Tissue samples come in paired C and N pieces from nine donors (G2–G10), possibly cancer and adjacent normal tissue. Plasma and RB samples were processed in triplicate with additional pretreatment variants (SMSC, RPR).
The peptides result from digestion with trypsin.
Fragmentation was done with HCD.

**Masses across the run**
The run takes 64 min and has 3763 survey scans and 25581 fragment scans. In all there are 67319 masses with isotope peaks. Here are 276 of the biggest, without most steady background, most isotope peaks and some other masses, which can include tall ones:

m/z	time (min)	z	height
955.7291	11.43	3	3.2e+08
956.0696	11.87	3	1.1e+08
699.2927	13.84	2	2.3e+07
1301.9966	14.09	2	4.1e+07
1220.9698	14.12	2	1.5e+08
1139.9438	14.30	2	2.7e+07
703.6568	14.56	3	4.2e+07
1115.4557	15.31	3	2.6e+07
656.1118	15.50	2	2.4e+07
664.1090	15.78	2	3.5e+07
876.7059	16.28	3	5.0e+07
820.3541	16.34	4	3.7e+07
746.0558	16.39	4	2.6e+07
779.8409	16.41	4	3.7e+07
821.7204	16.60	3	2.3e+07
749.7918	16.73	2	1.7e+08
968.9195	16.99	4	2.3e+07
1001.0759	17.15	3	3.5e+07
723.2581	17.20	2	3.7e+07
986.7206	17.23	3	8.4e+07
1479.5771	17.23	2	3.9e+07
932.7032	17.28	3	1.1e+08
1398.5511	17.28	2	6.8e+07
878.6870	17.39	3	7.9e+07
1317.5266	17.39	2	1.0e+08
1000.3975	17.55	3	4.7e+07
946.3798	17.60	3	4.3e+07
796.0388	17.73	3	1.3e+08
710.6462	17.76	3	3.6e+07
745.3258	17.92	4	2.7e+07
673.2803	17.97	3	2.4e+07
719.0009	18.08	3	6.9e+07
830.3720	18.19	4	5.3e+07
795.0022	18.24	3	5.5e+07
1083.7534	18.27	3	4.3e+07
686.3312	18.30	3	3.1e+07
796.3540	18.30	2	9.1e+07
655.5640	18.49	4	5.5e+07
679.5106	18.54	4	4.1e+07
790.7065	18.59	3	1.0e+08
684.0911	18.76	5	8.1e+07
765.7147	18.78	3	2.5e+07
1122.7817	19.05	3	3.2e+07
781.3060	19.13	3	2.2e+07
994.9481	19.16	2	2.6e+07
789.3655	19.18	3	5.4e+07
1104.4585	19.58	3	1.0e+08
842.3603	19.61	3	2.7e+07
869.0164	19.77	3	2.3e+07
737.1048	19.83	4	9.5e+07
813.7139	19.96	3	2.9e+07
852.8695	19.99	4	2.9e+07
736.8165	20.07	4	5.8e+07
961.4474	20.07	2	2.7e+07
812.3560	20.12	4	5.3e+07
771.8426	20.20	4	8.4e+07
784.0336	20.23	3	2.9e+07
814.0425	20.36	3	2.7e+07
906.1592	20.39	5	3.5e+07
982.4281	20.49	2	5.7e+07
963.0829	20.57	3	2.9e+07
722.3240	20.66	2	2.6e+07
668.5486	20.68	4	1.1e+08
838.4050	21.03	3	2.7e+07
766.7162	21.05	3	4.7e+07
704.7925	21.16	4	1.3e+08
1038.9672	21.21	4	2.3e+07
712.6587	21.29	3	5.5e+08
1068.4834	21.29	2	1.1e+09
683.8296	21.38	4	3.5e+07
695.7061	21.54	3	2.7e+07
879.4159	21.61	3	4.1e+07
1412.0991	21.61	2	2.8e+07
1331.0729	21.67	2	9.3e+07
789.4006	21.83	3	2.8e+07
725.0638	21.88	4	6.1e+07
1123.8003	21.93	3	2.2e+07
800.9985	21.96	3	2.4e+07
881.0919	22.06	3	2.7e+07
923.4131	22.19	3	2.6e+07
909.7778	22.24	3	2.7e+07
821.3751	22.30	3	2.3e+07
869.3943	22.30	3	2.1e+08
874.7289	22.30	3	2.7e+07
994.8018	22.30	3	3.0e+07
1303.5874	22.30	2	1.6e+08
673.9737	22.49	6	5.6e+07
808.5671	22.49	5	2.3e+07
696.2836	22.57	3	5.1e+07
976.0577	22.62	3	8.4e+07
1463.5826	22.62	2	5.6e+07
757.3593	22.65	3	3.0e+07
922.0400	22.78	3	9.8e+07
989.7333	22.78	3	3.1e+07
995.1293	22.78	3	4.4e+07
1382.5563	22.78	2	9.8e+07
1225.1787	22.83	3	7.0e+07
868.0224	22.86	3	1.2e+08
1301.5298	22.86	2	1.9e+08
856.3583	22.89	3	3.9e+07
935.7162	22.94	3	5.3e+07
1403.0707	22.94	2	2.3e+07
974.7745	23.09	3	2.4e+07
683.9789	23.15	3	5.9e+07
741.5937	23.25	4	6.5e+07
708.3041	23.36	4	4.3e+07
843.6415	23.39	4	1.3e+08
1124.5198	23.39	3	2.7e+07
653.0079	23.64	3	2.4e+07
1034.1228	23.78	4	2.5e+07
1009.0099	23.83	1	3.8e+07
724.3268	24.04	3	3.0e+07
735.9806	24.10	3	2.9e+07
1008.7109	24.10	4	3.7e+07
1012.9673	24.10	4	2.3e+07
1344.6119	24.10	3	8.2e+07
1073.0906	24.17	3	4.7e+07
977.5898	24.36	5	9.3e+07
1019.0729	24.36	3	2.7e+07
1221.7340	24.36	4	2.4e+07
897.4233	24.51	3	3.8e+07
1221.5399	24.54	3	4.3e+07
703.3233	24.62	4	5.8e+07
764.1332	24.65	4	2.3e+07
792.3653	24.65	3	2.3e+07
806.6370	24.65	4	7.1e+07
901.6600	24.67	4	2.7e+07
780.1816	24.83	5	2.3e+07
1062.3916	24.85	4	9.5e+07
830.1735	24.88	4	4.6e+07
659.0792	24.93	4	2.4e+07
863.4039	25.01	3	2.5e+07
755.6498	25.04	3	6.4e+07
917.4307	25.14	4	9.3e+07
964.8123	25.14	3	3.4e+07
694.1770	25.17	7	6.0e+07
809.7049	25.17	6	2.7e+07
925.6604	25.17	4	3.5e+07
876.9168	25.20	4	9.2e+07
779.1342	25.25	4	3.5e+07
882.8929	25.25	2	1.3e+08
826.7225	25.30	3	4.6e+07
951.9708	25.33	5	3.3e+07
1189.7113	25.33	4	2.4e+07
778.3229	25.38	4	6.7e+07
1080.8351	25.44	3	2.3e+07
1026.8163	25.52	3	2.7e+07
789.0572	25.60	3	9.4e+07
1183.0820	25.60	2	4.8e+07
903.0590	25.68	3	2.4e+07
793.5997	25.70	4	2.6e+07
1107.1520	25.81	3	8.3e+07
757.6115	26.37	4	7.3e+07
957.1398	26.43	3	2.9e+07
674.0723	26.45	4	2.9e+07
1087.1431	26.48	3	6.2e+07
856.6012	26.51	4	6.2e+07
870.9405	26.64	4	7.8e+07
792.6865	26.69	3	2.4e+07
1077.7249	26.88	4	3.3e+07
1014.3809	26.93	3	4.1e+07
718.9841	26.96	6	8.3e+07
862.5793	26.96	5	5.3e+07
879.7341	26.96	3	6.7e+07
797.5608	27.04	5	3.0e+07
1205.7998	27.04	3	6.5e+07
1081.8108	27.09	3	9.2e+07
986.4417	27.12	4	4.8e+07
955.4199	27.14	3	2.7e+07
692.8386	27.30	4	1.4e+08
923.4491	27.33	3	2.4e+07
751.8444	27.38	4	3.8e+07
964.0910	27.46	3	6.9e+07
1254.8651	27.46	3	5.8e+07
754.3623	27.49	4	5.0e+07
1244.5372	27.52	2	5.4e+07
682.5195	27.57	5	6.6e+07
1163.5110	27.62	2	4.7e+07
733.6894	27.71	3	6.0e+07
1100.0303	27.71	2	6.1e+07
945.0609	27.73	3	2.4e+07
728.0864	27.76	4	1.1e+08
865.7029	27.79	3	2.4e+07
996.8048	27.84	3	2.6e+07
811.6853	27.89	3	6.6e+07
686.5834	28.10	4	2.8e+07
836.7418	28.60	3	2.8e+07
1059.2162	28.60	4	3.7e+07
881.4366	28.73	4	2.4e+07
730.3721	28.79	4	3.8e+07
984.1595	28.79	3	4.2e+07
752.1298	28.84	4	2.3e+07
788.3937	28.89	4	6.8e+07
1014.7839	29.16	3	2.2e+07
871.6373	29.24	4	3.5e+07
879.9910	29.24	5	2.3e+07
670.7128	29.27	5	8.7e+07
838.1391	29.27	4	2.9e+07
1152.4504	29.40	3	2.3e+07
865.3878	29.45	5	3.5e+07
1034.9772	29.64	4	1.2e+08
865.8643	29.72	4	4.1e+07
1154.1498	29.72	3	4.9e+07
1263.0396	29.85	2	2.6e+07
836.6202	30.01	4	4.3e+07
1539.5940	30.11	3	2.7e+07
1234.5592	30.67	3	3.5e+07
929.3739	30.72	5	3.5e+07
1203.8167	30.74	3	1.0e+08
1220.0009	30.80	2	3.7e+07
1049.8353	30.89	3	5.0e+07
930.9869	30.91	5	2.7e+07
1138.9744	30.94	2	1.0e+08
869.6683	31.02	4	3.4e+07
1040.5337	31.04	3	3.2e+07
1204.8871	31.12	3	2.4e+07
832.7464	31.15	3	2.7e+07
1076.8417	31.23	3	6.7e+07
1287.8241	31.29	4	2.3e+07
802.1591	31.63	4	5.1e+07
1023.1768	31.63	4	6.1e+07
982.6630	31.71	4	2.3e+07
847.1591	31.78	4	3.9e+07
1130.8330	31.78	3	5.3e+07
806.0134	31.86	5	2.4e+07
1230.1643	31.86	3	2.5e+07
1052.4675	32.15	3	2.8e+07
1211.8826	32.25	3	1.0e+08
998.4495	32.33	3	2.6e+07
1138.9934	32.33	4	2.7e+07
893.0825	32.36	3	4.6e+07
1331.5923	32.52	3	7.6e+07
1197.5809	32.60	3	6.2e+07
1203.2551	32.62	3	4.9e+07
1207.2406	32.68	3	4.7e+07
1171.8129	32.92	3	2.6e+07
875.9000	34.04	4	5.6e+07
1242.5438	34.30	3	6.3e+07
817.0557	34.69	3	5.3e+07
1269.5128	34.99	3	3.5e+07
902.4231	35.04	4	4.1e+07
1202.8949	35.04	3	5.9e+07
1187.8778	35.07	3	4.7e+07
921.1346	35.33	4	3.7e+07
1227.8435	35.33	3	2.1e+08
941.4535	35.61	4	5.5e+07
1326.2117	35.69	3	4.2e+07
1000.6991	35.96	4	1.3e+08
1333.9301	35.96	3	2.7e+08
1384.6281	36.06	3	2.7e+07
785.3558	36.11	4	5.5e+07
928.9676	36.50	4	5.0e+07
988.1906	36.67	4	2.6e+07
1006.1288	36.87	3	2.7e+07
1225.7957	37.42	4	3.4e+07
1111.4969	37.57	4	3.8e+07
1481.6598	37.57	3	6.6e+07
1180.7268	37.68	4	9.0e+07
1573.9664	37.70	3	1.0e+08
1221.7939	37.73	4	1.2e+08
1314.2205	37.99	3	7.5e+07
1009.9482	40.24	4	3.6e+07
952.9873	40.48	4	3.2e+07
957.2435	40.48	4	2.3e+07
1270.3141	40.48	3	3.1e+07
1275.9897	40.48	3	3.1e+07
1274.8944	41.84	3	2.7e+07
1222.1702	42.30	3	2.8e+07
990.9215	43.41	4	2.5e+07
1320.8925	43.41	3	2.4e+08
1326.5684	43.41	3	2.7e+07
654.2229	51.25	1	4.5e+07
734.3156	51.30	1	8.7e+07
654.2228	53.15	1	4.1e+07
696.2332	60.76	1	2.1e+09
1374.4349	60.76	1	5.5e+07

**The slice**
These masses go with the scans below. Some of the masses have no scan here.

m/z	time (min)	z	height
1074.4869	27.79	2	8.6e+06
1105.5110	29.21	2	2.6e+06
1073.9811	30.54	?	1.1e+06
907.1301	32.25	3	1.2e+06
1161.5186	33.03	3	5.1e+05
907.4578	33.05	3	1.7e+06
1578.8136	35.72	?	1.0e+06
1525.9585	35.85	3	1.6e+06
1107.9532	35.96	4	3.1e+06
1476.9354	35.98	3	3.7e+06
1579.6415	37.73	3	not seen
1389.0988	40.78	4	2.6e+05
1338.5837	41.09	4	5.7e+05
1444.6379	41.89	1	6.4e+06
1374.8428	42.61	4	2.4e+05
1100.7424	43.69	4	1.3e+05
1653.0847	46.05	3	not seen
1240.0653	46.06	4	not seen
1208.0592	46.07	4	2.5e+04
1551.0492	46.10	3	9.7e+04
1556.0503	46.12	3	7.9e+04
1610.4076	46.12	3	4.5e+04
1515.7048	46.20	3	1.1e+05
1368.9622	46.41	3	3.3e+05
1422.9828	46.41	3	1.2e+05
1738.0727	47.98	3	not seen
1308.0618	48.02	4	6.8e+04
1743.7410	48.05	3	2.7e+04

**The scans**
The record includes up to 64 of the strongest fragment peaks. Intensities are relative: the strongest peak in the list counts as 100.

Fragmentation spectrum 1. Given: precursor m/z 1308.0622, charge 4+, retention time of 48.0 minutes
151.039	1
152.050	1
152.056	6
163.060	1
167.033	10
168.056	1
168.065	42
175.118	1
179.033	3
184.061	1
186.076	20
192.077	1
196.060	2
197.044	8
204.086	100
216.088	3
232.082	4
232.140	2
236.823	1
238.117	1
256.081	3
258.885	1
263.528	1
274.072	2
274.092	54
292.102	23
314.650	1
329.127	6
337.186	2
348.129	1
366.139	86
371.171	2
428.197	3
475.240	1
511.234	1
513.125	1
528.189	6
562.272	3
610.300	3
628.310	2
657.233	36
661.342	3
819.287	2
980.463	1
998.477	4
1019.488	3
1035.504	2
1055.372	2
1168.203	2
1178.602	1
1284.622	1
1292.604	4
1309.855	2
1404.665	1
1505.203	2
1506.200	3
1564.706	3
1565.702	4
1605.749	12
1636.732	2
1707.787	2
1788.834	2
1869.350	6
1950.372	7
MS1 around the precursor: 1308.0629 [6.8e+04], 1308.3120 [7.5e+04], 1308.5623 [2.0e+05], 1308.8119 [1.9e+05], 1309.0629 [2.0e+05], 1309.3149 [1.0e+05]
Fragment matches:
ion	m/z
ox HexNAc-2H2O	168.065
y1	175.118
ox HexNAc-H2O	186.076
ox HexNAc	204.086
y2	232.140
ox NeuAc-H2O	274.092
ox NeuAc	292.102
int. PAC[Carbamidomethyl]	329.127
ox HexHexNAc	366.139
int. PWS	371.171
int. PAC[Carbamidomethyl]V	428.197
y4	475.240
b5-H2O	511.234
ox Hex2HexNAc	528.189
y5	562.272
b6-H2O	610.300
b6	628.310
ox HexHexNAcNeuAc	657.233
y6	661.342
b9-H2O	980.463
b9	998.477
y9	1035.504
Y1++	1605.749
Y4++	1869.350
Y5++	1950.372
Leading candidate: SIPAC[Carbamidomethyl]VPWSPYLFQPNDTC[Carbamidomethyl]IVSGWGR plus an N-glycan near 2222 Da; its composition is open
ID confidence: 0.90

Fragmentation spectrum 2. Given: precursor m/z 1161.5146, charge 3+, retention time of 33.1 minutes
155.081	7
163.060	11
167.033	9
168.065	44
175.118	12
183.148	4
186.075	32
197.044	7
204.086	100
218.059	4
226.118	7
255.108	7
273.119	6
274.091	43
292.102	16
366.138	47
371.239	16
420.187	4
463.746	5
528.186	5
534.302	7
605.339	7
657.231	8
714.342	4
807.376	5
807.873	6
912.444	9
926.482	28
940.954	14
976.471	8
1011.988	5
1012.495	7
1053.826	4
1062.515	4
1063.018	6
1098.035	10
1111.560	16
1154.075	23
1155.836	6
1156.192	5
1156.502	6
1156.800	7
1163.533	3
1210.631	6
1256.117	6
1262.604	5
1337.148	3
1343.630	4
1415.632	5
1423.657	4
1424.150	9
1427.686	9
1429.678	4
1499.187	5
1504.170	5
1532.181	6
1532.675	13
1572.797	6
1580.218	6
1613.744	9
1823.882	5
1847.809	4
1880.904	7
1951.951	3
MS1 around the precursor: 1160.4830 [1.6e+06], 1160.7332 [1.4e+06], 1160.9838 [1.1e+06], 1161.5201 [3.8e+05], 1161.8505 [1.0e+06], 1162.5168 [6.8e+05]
Fragment matches:
ion	m/z
y1	175.118
int. AGP	226.118
b3-H2O	255.108
b3	273.119
y3	371.239
b4	420.187
y8++	463.746
y4	534.302
y5	605.339
y13++	714.342
y15++	807.376
y15++ isotope	807.873
y17++	912.444
y8	926.482
y18++	940.954
y19++	976.471
y20++	1011.988
y20++ isotope	1012.495
y21++	1062.515
y21++ isotope	1063.018
y22++	1098.035
y10	1111.560
precursor-NH3+++	1155.836
y11	1210.631
y26++	1343.630
y27++	1423.657
y27++ isotope	1424.150
y13	1427.686
y29++	1532.181
y29++ isotope	1532.675
y15	1613.744
y17	1823.882
y18	1880.904
y19	1951.951
Leading candidate: GSQFGC[Carbamidomethyl]C[Carbamidomethyl]YDNVATAAGPLGEGC[Carbamidomethyl]VGQPSHAYPVR
ID confidence: 0.99

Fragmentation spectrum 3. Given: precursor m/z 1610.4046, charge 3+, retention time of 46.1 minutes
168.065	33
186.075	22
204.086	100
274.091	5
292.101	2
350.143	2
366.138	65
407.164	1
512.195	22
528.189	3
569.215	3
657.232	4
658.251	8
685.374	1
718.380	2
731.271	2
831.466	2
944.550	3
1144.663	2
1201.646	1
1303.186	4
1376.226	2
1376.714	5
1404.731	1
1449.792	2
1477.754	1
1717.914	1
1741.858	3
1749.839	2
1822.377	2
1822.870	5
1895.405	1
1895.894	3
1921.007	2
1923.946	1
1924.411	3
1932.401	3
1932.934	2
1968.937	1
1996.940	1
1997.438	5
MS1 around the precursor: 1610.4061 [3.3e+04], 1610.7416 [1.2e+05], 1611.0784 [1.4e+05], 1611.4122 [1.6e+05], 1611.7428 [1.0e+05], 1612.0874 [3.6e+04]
Fragment matches:
ion	m/z
ox HexNAc-2H2O	168.065
ox HexNAc-H2O	186.075
ox HexNAc	204.086
ox NeuAc-H2O	274.091
ox NeuAc	292.101
ox HexHexNAc	366.138
ox HexHexNAcFuc	512.195
ox Hex2HexNAc	528.189
ox HexHexNAcNeuAc	657.232
b6	685.374
y6	718.380
y7	831.466
y8	944.550
y10	1144.663
Y0++	1201.646
Y1++	1303.186
Y2++	1404.731
y13	1449.792
Y2+Fuc++	1477.754
y16	1717.914
Leading candidate: LSLLEEPGN[Glycan:HexNAc5Hex6Fuc1NeuAc1]GTFTVILNQLTSR isolated at M+2
ID confidence: 0.90

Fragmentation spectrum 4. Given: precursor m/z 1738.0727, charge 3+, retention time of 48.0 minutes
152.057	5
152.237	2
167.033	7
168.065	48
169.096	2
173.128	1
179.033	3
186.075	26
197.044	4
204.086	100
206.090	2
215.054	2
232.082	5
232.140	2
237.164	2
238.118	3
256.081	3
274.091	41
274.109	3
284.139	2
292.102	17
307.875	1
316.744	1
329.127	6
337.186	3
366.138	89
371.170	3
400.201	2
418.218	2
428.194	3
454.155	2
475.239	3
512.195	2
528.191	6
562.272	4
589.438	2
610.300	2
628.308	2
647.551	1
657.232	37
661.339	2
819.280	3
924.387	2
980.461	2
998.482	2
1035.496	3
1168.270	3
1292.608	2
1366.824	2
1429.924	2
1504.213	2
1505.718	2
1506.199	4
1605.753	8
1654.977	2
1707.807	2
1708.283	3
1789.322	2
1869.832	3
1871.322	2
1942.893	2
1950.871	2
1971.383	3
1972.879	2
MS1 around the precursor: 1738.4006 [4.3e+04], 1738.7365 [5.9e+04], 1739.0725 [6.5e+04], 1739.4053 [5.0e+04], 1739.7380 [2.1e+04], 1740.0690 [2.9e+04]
Fragment matches:
ion	m/z
ox HexNAc-2H2O	168.065
int. PA	169.096
a2	173.128
ox HexNAc-H2O	186.075
ox HexNAc	204.086
y2	232.140
ox NeuAc-H2O	274.091
int. PW	284.139
ox NeuAc	292.102
int. PAC[Carbamidomethyl]	329.127
ox HexHexNAc	366.138
int. PWS	371.170
y3	418.218
int. PAC[Carbamidomethyl]V	428.194
y4	475.239
ox Hex2HexNAc	528.191
y5	562.272
b6-H2O	610.300
b6	628.308
ox HexHexNAcNeuAc	657.232
y6	661.339
b9-H2O	980.461
b9	998.482
y9	1035.496
Y0++	1504.213
Y1++	1605.753
Leading candidate: SIPAC[Carbamidomethyl]VPWSPYLFQPNDTC[Carbamidomethyl]IVSGWGR carrying about 2205 Da of N-glycan of unsettled composition
ID confidence: 0.90

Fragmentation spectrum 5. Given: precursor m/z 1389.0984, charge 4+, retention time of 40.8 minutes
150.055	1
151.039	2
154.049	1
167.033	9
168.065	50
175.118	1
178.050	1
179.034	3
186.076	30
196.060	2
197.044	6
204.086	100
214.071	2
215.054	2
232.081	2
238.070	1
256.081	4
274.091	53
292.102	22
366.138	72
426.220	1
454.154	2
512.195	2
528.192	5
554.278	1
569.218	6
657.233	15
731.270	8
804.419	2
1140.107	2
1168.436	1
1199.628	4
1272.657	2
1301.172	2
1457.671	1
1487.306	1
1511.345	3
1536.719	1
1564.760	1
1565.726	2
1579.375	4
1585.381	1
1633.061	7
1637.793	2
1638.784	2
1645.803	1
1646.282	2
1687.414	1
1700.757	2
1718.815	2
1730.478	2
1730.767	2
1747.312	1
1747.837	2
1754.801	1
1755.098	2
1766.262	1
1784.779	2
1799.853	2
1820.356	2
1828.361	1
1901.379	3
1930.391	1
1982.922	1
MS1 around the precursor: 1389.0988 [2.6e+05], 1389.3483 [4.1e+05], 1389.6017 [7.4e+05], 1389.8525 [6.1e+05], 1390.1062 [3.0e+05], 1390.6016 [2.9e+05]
Fragment matches:
ion	m/z
ox HexNAc-2H2O	168.065
y1	175.118
ox HexNAc-H2O	186.076
ox HexNAc	204.086
ox NeuAc-H2O	274.091
ox NeuAc	292.102
ox HexHexNAc	366.138
y3	426.220
ox HexHexNAcFuc	512.195
ox Hex2HexNAc	528.192
y4	554.278
ox HexHexNAcNeuAc	657.233
y6	804.419
Y1++	1199.628
Y1+Fuc++	1272.657
Y2++	1301.172
Leading candidate: LGSFEGLVNLTFIHLQHNR carrying about 3356 Da of N-glycan of unsettled composition, taking the precursor as the M+2 isotope peak
ID confidence: 0.90

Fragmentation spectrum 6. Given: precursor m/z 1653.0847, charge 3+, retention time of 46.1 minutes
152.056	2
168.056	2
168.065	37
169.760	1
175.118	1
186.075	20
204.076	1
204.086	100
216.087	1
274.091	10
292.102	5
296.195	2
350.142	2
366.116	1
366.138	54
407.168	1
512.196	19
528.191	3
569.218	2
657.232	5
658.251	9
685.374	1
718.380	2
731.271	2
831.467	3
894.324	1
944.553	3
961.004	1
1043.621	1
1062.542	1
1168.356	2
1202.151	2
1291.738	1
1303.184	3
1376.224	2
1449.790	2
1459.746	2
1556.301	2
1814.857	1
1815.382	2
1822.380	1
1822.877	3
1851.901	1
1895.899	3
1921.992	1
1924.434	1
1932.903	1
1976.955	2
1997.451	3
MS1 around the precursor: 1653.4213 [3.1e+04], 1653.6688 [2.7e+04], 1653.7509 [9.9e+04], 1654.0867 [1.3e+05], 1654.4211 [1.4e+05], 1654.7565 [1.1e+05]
Fragment matches:
ion	m/z
ox HexNAc-2H2O	168.065
y1	175.118
ox HexNAc-H2O	186.075
ox HexNAc	204.086
ox NeuAc-H2O	274.091
ox NeuAc	292.102
b3-H2O	296.195
ox HexHexNAc	366.138
ox HexHexNAcFuc	512.196
ox Hex2HexNAc	528.191
ox HexHexNAcNeuAc	657.232
b6	685.374
y6	718.380
y7	831.467
y8	944.553
y9	1043.621
y11	1291.738
Y1++	1303.184
Y1+Fuc++	1376.224
y13	1449.790
Leading candidate: LSLLEEPGN[Glycan:HexNAc5Hex5Fuc1NeuAc2]GTFTVILNQLTSR isolated at M+1
ID confidence: 0.90

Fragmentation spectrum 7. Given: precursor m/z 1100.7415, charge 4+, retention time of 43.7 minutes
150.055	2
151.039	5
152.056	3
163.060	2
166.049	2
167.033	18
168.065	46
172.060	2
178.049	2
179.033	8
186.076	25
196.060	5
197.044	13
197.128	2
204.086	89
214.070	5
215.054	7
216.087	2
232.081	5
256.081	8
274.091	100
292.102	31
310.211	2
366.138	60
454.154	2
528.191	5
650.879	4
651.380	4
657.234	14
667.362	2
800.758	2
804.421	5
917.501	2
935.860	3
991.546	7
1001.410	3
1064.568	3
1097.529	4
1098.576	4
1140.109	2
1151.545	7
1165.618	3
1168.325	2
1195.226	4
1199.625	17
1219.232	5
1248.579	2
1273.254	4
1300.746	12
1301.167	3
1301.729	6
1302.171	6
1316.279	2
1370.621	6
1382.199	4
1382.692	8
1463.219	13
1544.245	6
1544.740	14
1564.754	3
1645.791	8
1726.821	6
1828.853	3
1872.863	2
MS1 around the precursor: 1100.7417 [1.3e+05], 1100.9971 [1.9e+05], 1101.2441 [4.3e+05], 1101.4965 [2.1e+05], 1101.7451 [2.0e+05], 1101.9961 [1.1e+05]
Fragment matches:
ion	m/z
ox HexNAc-2H2O	168.065
ox HexNAc-H2O	186.076
ox HexNAc	204.086
ox NeuAc-H2O	274.091
ox NeuAc	292.102
ox HexHexNAc	366.138
ox Hex2HexNAc	528.191
ox HexHexNAcNeuAc	657.234
y5	667.362
y6	804.421
y7	917.501
y8	1064.568
y9	1165.618
Y1++	1199.625
Y2++	1301.167
Y3++	1382.199
Y3++ isotope	1382.692
Y4++	1463.219
Y5++	1544.245
Y5++ isotope	1544.740
Leading candidate: LGSFEGLVN[Glycan:HexNAc4Hex5NeuAc2]LTFIHLQHNR
ID confidence: 0.90

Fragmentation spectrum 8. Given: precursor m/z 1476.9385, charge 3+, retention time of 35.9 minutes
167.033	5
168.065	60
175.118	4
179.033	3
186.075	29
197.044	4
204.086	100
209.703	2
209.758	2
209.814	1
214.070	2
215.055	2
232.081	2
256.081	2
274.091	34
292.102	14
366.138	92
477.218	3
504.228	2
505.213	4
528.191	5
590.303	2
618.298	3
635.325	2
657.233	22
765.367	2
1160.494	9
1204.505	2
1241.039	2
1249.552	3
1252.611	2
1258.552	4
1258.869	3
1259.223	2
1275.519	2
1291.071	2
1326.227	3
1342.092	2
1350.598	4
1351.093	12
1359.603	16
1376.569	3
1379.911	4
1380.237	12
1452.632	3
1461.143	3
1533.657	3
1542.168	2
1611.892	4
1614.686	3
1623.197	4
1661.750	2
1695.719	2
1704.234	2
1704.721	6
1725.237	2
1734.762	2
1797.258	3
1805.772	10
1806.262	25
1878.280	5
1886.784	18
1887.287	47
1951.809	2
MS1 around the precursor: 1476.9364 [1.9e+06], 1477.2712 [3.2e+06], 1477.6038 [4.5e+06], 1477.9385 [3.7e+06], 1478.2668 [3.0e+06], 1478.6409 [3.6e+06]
Fragment matches:
ion	m/z
ox HexNAc-2H2O	168.065
y1	175.118
ox HexNAc-H2O	186.075
ox HexNAc	204.086
ox NeuAc-H2O	274.091
ox NeuAc	292.102
ox HexHexNAc	366.138
b4-H2O	504.228
b4-NH3	505.213
ox Hex2HexNAc	528.191
b5-NH3	618.298
b5	635.325
ox HexHexNAcNeuAc	657.233
b6-NH3	765.367
y9	1160.494
y10	1275.519
Y1++	1359.603
y11	1376.569
Y2++	1461.143
Y3++	1542.168
Y4++	1623.197
Leading candidate: QQQHLFGSNVTDC[Carbamidomethyl]SGNFC[Carbamidomethyl]LFR, carrying an N-glycan of composition HexNAc4Hex5NeuAc1 (+1913.677 Da) at an undetermined site
ID confidence: 0.90

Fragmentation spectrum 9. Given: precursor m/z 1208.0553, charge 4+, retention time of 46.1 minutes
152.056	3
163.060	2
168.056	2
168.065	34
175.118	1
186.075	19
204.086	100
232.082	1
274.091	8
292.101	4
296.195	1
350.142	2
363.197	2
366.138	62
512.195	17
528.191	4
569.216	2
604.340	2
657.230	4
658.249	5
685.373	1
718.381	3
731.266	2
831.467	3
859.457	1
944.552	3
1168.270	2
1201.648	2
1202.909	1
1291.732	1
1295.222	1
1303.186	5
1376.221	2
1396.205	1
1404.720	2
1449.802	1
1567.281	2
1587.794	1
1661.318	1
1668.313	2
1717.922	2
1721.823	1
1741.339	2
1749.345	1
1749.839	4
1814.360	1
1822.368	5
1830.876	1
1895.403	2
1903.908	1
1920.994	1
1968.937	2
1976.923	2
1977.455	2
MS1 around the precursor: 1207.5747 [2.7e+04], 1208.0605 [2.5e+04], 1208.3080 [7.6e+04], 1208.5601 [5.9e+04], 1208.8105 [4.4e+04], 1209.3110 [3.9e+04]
Fragment matches:
ion	m/z
ox HexNAc-2H2O	168.065
y1	175.118
ox HexNAc-H2O	186.075
ox HexNAc	204.086
ox NeuAc-H2O	274.091
ox NeuAc	292.101
b3-H2O	296.195
y3	363.197
ox HexHexNAc	366.138
ox HexHexNAcFuc	512.195
ox Hex2HexNAc	528.191
y5	604.340
ox HexHexNAcNeuAc	657.230
b6	685.373
y6	718.381
y7	831.467
y16++	859.457
y8	944.552
Y0++	1201.648
y11	1291.732
Y1++	1303.186
Y1+Fuc++	1376.221
Y2++	1404.720
y13	1449.802
y16	1717.922
Leading candidate: LSLLEEPGN[Glycan:HexNAc5Hex6Fuc1NeuAc1]GTFTVILNQLTSR isolated at M+2
ID confidence: 0.90

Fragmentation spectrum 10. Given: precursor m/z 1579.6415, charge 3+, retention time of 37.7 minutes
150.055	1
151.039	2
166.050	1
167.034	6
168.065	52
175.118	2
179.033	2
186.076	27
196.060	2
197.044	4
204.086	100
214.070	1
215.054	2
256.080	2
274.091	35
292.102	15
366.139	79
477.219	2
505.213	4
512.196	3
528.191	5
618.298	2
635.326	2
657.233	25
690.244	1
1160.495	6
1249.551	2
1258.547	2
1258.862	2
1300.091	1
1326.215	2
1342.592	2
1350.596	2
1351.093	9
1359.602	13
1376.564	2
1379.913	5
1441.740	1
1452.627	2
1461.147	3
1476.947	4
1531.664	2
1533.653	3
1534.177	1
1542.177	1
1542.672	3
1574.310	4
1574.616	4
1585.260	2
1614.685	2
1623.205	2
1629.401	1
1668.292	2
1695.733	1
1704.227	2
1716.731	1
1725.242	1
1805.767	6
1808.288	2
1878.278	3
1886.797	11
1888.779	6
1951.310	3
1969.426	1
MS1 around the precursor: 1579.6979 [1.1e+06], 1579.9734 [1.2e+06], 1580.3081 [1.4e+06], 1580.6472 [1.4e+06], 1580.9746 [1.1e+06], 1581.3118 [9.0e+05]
Fragment matches:
ion	m/z
ox HexNAc-2H2O	168.065
y1	175.118
ox HexNAc-H2O	186.076
ox HexNAc	204.086
ox NeuAc-H2O	274.091
ox NeuAc	292.102
ox HexHexNAc	366.139
b4-NH3	505.213
ox HexHexNAcFuc	512.196
ox Hex2HexNAc	528.191
b5-NH3	618.298
b5	635.326
ox HexHexNAcNeuAc	657.233
y9	1160.495
Y1++	1359.602
y11	1376.564
Y2++	1461.147
Y2+Fuc++	1534.177
Y3++	1542.177
Y3++ isotope	1542.672
Y4++	1623.205
Y5++	1704.227
y15-NH3	1716.731
Leading candidate: QQQHLFGSNVTDC[Carbamidomethyl]SGNFC[Carbamidomethyl]LFR with an N-glycan of composition HexNAc4Hex6Fuc1NeuAc1 (+2221.788 Da); the site is not settled
ID confidence: 0.90

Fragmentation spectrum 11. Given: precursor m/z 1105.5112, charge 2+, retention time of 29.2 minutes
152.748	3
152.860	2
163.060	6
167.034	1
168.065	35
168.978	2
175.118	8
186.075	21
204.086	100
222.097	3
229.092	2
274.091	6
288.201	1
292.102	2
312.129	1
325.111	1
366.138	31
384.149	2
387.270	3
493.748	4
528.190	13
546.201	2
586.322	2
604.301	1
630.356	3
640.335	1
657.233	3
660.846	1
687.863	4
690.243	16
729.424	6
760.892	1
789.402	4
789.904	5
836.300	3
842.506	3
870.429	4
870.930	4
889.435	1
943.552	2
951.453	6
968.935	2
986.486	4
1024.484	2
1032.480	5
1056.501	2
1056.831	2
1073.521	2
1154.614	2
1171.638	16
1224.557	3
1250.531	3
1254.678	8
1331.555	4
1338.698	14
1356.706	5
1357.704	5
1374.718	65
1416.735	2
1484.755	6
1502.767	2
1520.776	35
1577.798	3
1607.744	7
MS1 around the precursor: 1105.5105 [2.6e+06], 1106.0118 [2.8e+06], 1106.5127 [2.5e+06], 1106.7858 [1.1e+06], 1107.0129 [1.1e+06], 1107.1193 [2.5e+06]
Fragment matches:
ion	m/z
ox HexNAc-2H2O	168.065
y1	175.118
ox HexNAc-H2O	186.075
ox HexNAc	204.086
b2	229.092
b3-H2O	312.129
ox HexHexNAc	366.138
y3	387.270
ox Hex2HexNAc	528.190
Y0++	586.322
y5	630.356
Y1++	687.863
y6	729.424
Y1+Fuc++	760.892
Y2++	789.402
Y2++ isotope	789.904
y7	842.506
Y3++	870.429
Y3++ isotope	870.930
y8	943.552
Y4++	951.453
Y5++	1032.480
Y0	1171.638
Y1	1374.718
Y1+Fuc	1520.776
Y2	1577.798
Leading candidate: NNTIVNELVR plus an N-glycan near 1038 Da; its composition is open
ID confidence: 0.90

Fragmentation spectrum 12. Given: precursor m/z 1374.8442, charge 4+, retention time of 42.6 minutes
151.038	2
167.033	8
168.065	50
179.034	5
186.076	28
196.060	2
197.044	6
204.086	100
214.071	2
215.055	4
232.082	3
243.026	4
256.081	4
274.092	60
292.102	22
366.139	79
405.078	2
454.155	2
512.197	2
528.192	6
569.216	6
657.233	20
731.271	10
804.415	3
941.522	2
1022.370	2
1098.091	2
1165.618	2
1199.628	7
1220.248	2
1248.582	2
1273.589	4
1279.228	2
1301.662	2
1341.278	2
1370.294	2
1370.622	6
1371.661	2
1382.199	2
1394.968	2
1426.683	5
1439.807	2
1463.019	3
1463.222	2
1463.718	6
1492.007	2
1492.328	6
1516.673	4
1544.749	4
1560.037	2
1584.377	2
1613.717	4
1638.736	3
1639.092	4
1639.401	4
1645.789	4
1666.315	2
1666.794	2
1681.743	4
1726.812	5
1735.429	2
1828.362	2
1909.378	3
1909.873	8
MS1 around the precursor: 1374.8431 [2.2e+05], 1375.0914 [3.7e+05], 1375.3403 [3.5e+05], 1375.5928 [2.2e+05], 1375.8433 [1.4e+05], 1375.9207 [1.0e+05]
Fragment matches: nothing assigned
Leading candidate: not identified

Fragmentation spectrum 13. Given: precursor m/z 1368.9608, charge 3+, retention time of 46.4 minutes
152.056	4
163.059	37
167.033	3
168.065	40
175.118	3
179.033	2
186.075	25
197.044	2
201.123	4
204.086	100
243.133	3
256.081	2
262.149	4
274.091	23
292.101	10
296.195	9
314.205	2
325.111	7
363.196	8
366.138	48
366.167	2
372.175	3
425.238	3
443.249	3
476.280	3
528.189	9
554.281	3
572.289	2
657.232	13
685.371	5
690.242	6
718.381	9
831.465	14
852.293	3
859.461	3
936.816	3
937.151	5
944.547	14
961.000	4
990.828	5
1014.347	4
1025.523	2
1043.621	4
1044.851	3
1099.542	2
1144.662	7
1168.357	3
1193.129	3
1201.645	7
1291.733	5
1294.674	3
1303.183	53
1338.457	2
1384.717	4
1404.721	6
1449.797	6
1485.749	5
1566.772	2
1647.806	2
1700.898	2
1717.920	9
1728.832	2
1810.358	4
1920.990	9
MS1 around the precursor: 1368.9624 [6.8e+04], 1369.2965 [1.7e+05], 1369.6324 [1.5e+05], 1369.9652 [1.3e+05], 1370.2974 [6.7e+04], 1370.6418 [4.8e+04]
Fragment matches:
ion	m/z
ox HexNAc-2H2O	168.065
y1	175.118
ox HexNAc-H2O	186.075
b2	201.123
ox HexNAc	204.086
int. LE	243.133
y2	262.149
b3-H2O	296.195
b3	314.205
y3	363.196
ox HexHexNAc	366.138
int. LEE	372.175
int. SLLE	443.249
y4	476.280
ox Hex2HexNAc	528.189
b6	685.371
y6	718.381
y7	831.465
y16++	859.461
Y2+++	936.816
Y2+++ isotope	937.151
y8	944.547
Y3+++	990.828
y9	1043.621
Y4+++	1044.851
y10	1144.662
Y0++	1201.645
y11	1291.733
Y1++	1303.183
Y2++	1404.721
y13	1449.797
Y3++	1485.749
Y4++	1566.772
Y5++	1647.806
y16-NH3	1700.898
y16	1717.920
Leading candidate: LSLLEEPGNGTFTVILNQLTSR with an N-glycan of about 1703 Da, composition not settled
ID confidence: 0.90

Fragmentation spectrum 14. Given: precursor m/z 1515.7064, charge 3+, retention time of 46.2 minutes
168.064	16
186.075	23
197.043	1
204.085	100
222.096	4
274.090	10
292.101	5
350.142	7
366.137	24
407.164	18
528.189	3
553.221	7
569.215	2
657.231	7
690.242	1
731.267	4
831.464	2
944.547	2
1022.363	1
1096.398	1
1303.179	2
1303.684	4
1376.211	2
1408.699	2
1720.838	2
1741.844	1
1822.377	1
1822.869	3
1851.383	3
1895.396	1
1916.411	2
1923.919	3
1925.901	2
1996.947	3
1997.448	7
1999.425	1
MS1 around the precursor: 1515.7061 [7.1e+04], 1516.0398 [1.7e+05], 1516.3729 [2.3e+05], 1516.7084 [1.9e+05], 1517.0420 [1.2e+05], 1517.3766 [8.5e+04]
Fragment matches: nothing assigned
Leading candidate: unknown

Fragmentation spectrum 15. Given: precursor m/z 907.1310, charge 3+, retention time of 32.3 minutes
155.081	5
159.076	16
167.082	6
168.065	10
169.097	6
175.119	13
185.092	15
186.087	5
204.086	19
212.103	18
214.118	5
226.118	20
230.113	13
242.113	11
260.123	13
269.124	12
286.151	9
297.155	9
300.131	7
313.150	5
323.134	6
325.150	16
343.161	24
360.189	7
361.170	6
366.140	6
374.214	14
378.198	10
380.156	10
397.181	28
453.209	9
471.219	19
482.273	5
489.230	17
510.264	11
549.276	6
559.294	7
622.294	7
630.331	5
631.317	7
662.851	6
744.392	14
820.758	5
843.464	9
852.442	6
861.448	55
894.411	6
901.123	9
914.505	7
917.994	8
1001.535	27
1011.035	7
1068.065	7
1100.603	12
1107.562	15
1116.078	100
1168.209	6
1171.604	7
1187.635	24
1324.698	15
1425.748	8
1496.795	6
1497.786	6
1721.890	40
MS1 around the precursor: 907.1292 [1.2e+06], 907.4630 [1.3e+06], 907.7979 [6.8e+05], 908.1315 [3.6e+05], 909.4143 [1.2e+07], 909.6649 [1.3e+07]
Fragment matches:
ion	m/z
b2	159.076
y1	175.119
int. GQ	186.087
int. PN	212.103
int. QP	226.118
int. TQ	230.113
b3-H2O	242.113
b3	260.123
int. PNG	269.124
y2-NH3	286.151
int. PQA	297.155
int. NGQ	300.131
b4-H2O	343.161
b4	361.170
y3	374.214
int. QPNG	397.181
b5-H2O	471.219
b5	489.230
int. PNGQI	510.264
int. PQATHS	622.294
y5	631.317
y12++	662.851
y6	744.392
y23+++	820.758
y7	843.464
y16-H2O++	852.442
y16++	861.448
precursor-H2O+++	901.123
y8	914.505
y17++	917.994
y9	1001.535
y10	1100.603
y21-NH3++	1107.562
y21++	1116.078
y22-NH3++	1171.604
y11	1187.635
y12	1324.698
y13	1425.748
y16	1721.890
Leading candidate: TGTTQPNGQIPQATHSVSAVLQEAQR
ID confidence: 0.99

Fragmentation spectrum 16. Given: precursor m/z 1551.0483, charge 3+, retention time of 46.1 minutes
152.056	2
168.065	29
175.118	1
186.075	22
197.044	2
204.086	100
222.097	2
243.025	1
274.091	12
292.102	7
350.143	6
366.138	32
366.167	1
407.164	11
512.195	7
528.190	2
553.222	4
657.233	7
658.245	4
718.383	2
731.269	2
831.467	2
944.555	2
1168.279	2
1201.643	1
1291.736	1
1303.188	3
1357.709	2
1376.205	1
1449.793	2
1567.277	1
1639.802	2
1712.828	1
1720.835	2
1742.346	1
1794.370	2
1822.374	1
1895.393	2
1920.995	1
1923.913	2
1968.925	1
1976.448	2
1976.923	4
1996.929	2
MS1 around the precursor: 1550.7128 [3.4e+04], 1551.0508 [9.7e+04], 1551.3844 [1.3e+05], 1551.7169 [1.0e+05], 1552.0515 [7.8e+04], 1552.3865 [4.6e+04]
Fragment matches:
ion	m/z
ox HexNAc-2H2O	168.065
y1	175.118
ox HexNAc-H2O	186.075
ox HexNAc	204.086
ox NeuAc-H2O	274.091
ox NeuAc	292.102
ox HexHexNAc	366.138
ox HexHexNAcFuc	512.195
ox Hex2HexNAc	528.190
ox HexHexNAcNeuAc	657.233
y6	718.383
y7	831.467
y8	944.555
Y0++	1201.643
y11	1291.736
Y1++	1303.188
Y1+Fuc++	1376.205
y13	1449.793
Leading candidate: LSLLEEPGNGTFTVILNQLTSR plus an N-glycan near 2247 Da; its composition is open, taking the precursor as the M+2 isotope peak
ID confidence: 0.90

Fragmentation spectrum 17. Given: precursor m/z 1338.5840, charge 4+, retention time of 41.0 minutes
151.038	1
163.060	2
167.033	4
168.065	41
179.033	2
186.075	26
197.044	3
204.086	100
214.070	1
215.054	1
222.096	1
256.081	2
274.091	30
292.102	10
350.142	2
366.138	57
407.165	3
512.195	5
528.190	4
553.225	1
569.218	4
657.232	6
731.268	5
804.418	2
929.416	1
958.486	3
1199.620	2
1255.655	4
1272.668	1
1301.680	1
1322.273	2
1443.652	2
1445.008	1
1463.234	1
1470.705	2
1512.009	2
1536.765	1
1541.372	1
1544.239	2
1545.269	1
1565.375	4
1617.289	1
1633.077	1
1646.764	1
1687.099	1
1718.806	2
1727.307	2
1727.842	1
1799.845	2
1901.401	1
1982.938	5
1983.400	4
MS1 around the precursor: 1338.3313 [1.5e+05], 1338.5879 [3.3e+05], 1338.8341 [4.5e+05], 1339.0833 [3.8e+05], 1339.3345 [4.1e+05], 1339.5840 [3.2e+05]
Fragment matches: nothing assigned
Leading candidate: no reliable match

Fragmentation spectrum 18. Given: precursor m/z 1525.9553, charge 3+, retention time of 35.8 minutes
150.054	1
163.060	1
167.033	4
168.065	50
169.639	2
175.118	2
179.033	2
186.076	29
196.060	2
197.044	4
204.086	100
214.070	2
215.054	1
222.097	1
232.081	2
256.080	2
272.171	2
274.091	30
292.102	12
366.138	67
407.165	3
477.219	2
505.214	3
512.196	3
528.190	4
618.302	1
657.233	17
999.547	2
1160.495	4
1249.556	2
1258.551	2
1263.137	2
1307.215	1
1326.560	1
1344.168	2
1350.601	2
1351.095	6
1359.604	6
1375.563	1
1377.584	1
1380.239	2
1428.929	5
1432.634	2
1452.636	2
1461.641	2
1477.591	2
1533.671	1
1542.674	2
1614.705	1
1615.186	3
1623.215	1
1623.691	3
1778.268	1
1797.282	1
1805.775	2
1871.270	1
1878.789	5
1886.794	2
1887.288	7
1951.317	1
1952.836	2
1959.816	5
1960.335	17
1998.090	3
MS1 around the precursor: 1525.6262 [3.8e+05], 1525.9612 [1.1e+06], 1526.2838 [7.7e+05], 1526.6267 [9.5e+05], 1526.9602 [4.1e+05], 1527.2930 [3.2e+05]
Fragment matches: nothing assigned
Leading candidate: none found

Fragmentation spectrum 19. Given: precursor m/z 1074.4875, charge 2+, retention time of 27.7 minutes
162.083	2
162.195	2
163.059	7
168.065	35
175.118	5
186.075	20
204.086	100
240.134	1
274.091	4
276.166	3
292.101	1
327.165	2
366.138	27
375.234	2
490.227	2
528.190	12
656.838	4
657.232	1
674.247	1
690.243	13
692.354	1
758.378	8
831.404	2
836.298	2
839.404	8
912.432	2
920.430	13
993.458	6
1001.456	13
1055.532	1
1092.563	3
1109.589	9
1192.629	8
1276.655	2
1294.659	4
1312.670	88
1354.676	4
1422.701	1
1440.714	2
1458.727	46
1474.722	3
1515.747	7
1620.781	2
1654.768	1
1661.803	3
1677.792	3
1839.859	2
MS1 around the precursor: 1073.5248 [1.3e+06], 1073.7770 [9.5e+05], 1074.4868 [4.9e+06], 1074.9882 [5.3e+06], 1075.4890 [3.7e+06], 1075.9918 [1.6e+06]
Fragment matches:
ion	m/z
ox HexNAc-2H2O	168.065
y1	175.118
ox HexNAc-H2O	186.075
ox HexNAc	204.086
b3-H2O	240.134
y2	276.166
b4-H2O	327.165
ox HexHexNAc	366.138
y3	375.234
b5-H2O	490.227
ox Hex2HexNAc	528.190
Y1++	656.838
Y2++	758.378
Y2+Fuc++	831.404
Y3++	839.404
Y4++	920.430
Y5++	1001.456
Y0	1109.589
Y1	1312.670
Y1+Fuc	1458.727
Y2	1515.747
Y2+Fuc	1661.803
Y3	1677.792
Y4	1839.859
Leading candidate: GSLSYLNVTR plus an N-glycan near 1038 Da; its composition is open
ID confidence: 0.90

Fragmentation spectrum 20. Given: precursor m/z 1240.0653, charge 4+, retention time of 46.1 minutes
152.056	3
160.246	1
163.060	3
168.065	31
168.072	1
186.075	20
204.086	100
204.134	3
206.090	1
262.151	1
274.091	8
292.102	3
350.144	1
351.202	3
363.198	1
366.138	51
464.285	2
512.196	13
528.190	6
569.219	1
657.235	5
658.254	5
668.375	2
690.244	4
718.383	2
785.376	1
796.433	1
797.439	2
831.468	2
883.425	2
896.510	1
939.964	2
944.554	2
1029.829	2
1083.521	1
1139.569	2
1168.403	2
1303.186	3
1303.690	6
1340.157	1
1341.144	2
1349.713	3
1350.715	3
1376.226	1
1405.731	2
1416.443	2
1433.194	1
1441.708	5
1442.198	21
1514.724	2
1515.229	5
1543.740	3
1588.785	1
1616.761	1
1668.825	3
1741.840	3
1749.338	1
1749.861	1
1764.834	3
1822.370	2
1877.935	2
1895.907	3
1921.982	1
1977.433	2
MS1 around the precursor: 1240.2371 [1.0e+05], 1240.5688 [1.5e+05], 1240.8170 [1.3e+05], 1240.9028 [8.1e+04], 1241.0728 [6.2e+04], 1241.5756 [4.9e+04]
Fragment matches:
ion	m/z
ox HexNAc-2H2O	168.065
ox HexNAc-H2O	186.075
ox HexNAc	204.086
y2	262.151
ox NeuAc-H2O	274.091
ox NeuAc	292.102
y3	363.198
ox HexHexNAc	366.138
ox HexHexNAcFuc	512.196
ox Hex2HexNAc	528.190
ox HexHexNAcNeuAc	657.235
y6	718.383
y7	831.468
y8	944.554
Y1++	1303.186
Y1++ isotope	1303.690
Y1+Fuc++	1376.226
b14-NH3	1441.708
Leading candidate: LSLLEEPGN[Glycan:HexNAc5Hex5Fuc1NeuAc2]GTFTVILNQLTSR isolated at M+1
ID confidence: 0.90

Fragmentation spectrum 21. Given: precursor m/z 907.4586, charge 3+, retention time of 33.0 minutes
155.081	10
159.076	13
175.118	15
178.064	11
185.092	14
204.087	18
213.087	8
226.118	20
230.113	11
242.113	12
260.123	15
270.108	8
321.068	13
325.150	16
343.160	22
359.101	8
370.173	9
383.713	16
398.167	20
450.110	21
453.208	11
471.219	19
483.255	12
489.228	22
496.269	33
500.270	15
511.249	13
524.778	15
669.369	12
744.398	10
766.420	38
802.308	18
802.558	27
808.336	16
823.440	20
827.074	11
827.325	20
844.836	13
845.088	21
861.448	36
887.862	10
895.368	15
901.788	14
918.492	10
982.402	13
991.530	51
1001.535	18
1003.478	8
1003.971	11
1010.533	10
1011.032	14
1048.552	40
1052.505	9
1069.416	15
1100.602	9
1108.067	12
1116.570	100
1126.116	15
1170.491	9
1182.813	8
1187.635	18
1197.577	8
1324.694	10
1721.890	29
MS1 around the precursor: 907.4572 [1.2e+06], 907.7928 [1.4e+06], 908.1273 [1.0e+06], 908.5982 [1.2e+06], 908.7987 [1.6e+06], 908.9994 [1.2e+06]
Against scan 15, the neutral mass is about 0.98 Da heavier. Shared peaks include scan 15's y1, y6, y9, y10, y11, y12, y16 and y16++. Shifted by that mass, divided by the ion's charge: scan 15's y21++ to 1116.570.
Fragment matches:
ion	m/z
b2	159.076
y1	175.118
b3-H2O	242.113
b3	260.123
int. PN[Deamidated]G	270.108
b4-H2O	343.160
int. QPN[Deamidated]G	398.167
b5-H2O	471.219
b5	489.228
int. PN[Deamidated]GQI	511.249
y6	744.398
y16++	861.448
precursor-NH3+++	901.788
y9	1001.535
y19++	1010.533
y19++ isotope	1011.032
y10	1100.602
y21++	1116.570
y11	1187.635
y12	1324.694
y16	1721.890
Leading candidate: TGTTQPN[Deamidated]GQIPQATHSVSAVLQEAQR
ID confidence: 0.90

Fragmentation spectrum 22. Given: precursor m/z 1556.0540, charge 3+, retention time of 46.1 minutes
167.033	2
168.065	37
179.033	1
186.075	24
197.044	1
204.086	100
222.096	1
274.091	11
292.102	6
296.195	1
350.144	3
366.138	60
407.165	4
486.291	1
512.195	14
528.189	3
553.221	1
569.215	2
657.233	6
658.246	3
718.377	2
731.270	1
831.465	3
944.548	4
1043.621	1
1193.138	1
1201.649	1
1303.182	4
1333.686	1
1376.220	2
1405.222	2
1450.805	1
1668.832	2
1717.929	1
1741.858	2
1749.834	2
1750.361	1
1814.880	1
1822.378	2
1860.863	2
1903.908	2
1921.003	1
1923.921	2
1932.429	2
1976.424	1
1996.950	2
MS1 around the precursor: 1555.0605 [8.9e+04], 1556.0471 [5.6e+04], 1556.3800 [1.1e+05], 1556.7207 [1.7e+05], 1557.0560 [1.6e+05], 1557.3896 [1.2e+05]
Fragment matches:
ion	m/z
ox HexNAc-2H2O	168.065
ox HexNAc-H2O	186.075
ox HexNAc	204.086
b3-H2O	296.195
ox HexHexNAc	366.138
ox HexHexNAcFuc	512.195
ox Hex2HexNAc	528.189
y6	718.377
y7	831.465
y8	944.548
y9	1043.621
Y0++	1201.649
Y1++	1303.182
Y1+Fuc++	1376.220
y16	1717.929
Leading candidate: LSLLEEPGNGTFTVILNQLTSR, glycosylated (about 2264 Da of glycan, composition uncertain)
ID confidence: 0.90

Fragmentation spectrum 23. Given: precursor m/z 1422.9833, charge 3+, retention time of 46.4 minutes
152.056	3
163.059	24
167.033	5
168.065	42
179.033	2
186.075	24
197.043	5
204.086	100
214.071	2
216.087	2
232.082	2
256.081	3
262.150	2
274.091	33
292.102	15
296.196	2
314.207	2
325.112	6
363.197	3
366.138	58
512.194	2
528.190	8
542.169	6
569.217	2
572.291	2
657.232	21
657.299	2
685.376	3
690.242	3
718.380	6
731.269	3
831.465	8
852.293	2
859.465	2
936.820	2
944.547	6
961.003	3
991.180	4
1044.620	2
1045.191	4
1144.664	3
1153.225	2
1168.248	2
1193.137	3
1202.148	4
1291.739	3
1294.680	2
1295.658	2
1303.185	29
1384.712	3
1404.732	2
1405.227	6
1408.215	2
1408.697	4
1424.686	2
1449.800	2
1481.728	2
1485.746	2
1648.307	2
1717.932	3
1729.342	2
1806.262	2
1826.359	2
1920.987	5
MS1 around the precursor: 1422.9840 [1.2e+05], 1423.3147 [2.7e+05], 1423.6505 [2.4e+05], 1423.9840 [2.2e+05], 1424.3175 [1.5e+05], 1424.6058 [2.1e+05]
Fragment matches:
ion	m/z
ox HexNAc-2H2O	168.065
ox HexNAc-H2O	186.075
ox HexNAc	204.086
y2	262.150
b3-H2O	296.196
b3	314.207
y3	363.197
ox HexHexNAc	366.138
ox Hex2HexNAc	528.190
b6	685.376
y6	718.380
y7	831.465
y16++	859.465
Y2+++	936.820
y8	944.547
y10	1144.664
y11	1291.739
Y1++	1303.185
Y2++	1404.732
Y2++ isotope	1405.227
y13	1449.800
Y3++	1485.746
y16	1717.932
Leading candidate: LSLLEEPGNGTFTVILNQLTSR with an N-glycan of about 1865 Da, composition not settled
ID confidence: 0.90

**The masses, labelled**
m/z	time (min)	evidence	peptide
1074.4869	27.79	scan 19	GSLSYLNVTR carrying about 1038 Da of N-glycan of unsettled composition
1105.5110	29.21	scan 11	NNTIVNELVR, glycosylated (about 1038 Da of glycan, composition uncertain)
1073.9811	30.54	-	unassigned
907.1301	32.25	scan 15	TGTTQPNGQIPQATHSVSAVLQEAQR
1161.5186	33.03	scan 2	GSQFGC[Carbamidomethyl]C[Carbamidomethyl]YDNVATAAGPLGEGC[Carbamidomethyl]VGQPSHAYPVR
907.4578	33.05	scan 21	TGTTQPN[Deamidated]GQIPQATHSVSAVLQEAQR
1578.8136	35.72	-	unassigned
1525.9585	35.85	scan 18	unassigned
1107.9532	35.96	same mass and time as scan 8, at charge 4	QQQHLFGSNVTDC[Carbamidomethyl]SGNFC[Carbamidomethyl]LFR with an N-glycan of composition HexNAc4Hex5NeuAc1 (+1913.677 Da); the site is not settled
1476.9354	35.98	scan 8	QQQHLFGSNVTDC[Carbamidomethyl]SGNFC[Carbamidomethyl]LFR with an N-glycan of composition HexNAc4Hex5NeuAc1 (+1913.677 Da) (unlocalised)
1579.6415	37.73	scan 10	QQQHLFGSNVTDC[Carbamidomethyl]SGNFC[Carbamidomethyl]LFR, carrying an N-glycan of composition HexNAc4Hex6Fuc1NeuAc1 (+2221.788 Da) at an undetermined site
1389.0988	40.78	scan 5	LGSFEGLVNLTFIHLQHNR plus an N-glycan near 3356 Da; its composition is open, taking the precursor as the M+2 isotope peak
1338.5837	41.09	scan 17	unassigned
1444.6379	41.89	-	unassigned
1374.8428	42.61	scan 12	unassigned
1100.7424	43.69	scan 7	LGSFEGLVN[Glycan:HexNAc4Hex5NeuAc2]LTFIHLQHNR
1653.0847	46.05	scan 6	LSLLEEPGN[Glycan:HexNAc5Hex5Fuc1NeuAc2]GTFTVILNQLTSR isolated at M+1
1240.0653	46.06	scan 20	LSLLEEPGN[Glycan:HexNAc5Hex5Fuc1NeuAc2]GTFTVILNQLTSR isolated at M+1
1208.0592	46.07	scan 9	LSLLEEPGN[Glycan:HexNAc5Hex6Fuc1NeuAc1]GTFTVILNQLTSR isolated at M+2
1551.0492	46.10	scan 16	LSLLEEPGNGTFTVILNQLTSR carrying about 2247 Da of N-glycan of unsettled composition, taking the precursor as the M+2 isotope peak
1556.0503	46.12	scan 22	LSLLEEPGNGTFTVILNQLTSR with an N-glycan of about 2264 Da, composition not settled
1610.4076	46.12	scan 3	LSLLEEPGN[Glycan:HexNAc5Hex6Fuc1NeuAc1]GTFTVILNQLTSR isolated at M+2
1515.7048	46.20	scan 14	unassigned
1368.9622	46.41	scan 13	LSLLEEPGNGTFTVILNQLTSR plus an N-glycan near 1703 Da; its composition is open
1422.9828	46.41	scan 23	LSLLEEPGNGTFTVILNQLTSR, glycosylated (about 1865 Da of glycan, composition uncertain)
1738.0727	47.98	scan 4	SIPAC[Carbamidomethyl]VPWSPYLFQPNDTC[Carbamidomethyl]IVSGWGR plus an N-glycan near 2205 Da; its composition is open
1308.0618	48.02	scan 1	SIPAC[Carbamidomethyl]VPWSPYLFQPNDTC[Carbamidomethyl]IVSGWGR carrying about 2222 Da of N-glycan of unsettled composition
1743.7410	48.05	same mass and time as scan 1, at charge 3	SIPAC[Carbamidomethyl]VPWSPYLFQPNDTC[Carbamidomethyl]IVSGWGR, glycosylated (about 2222 Da of glycan, composition uncertain)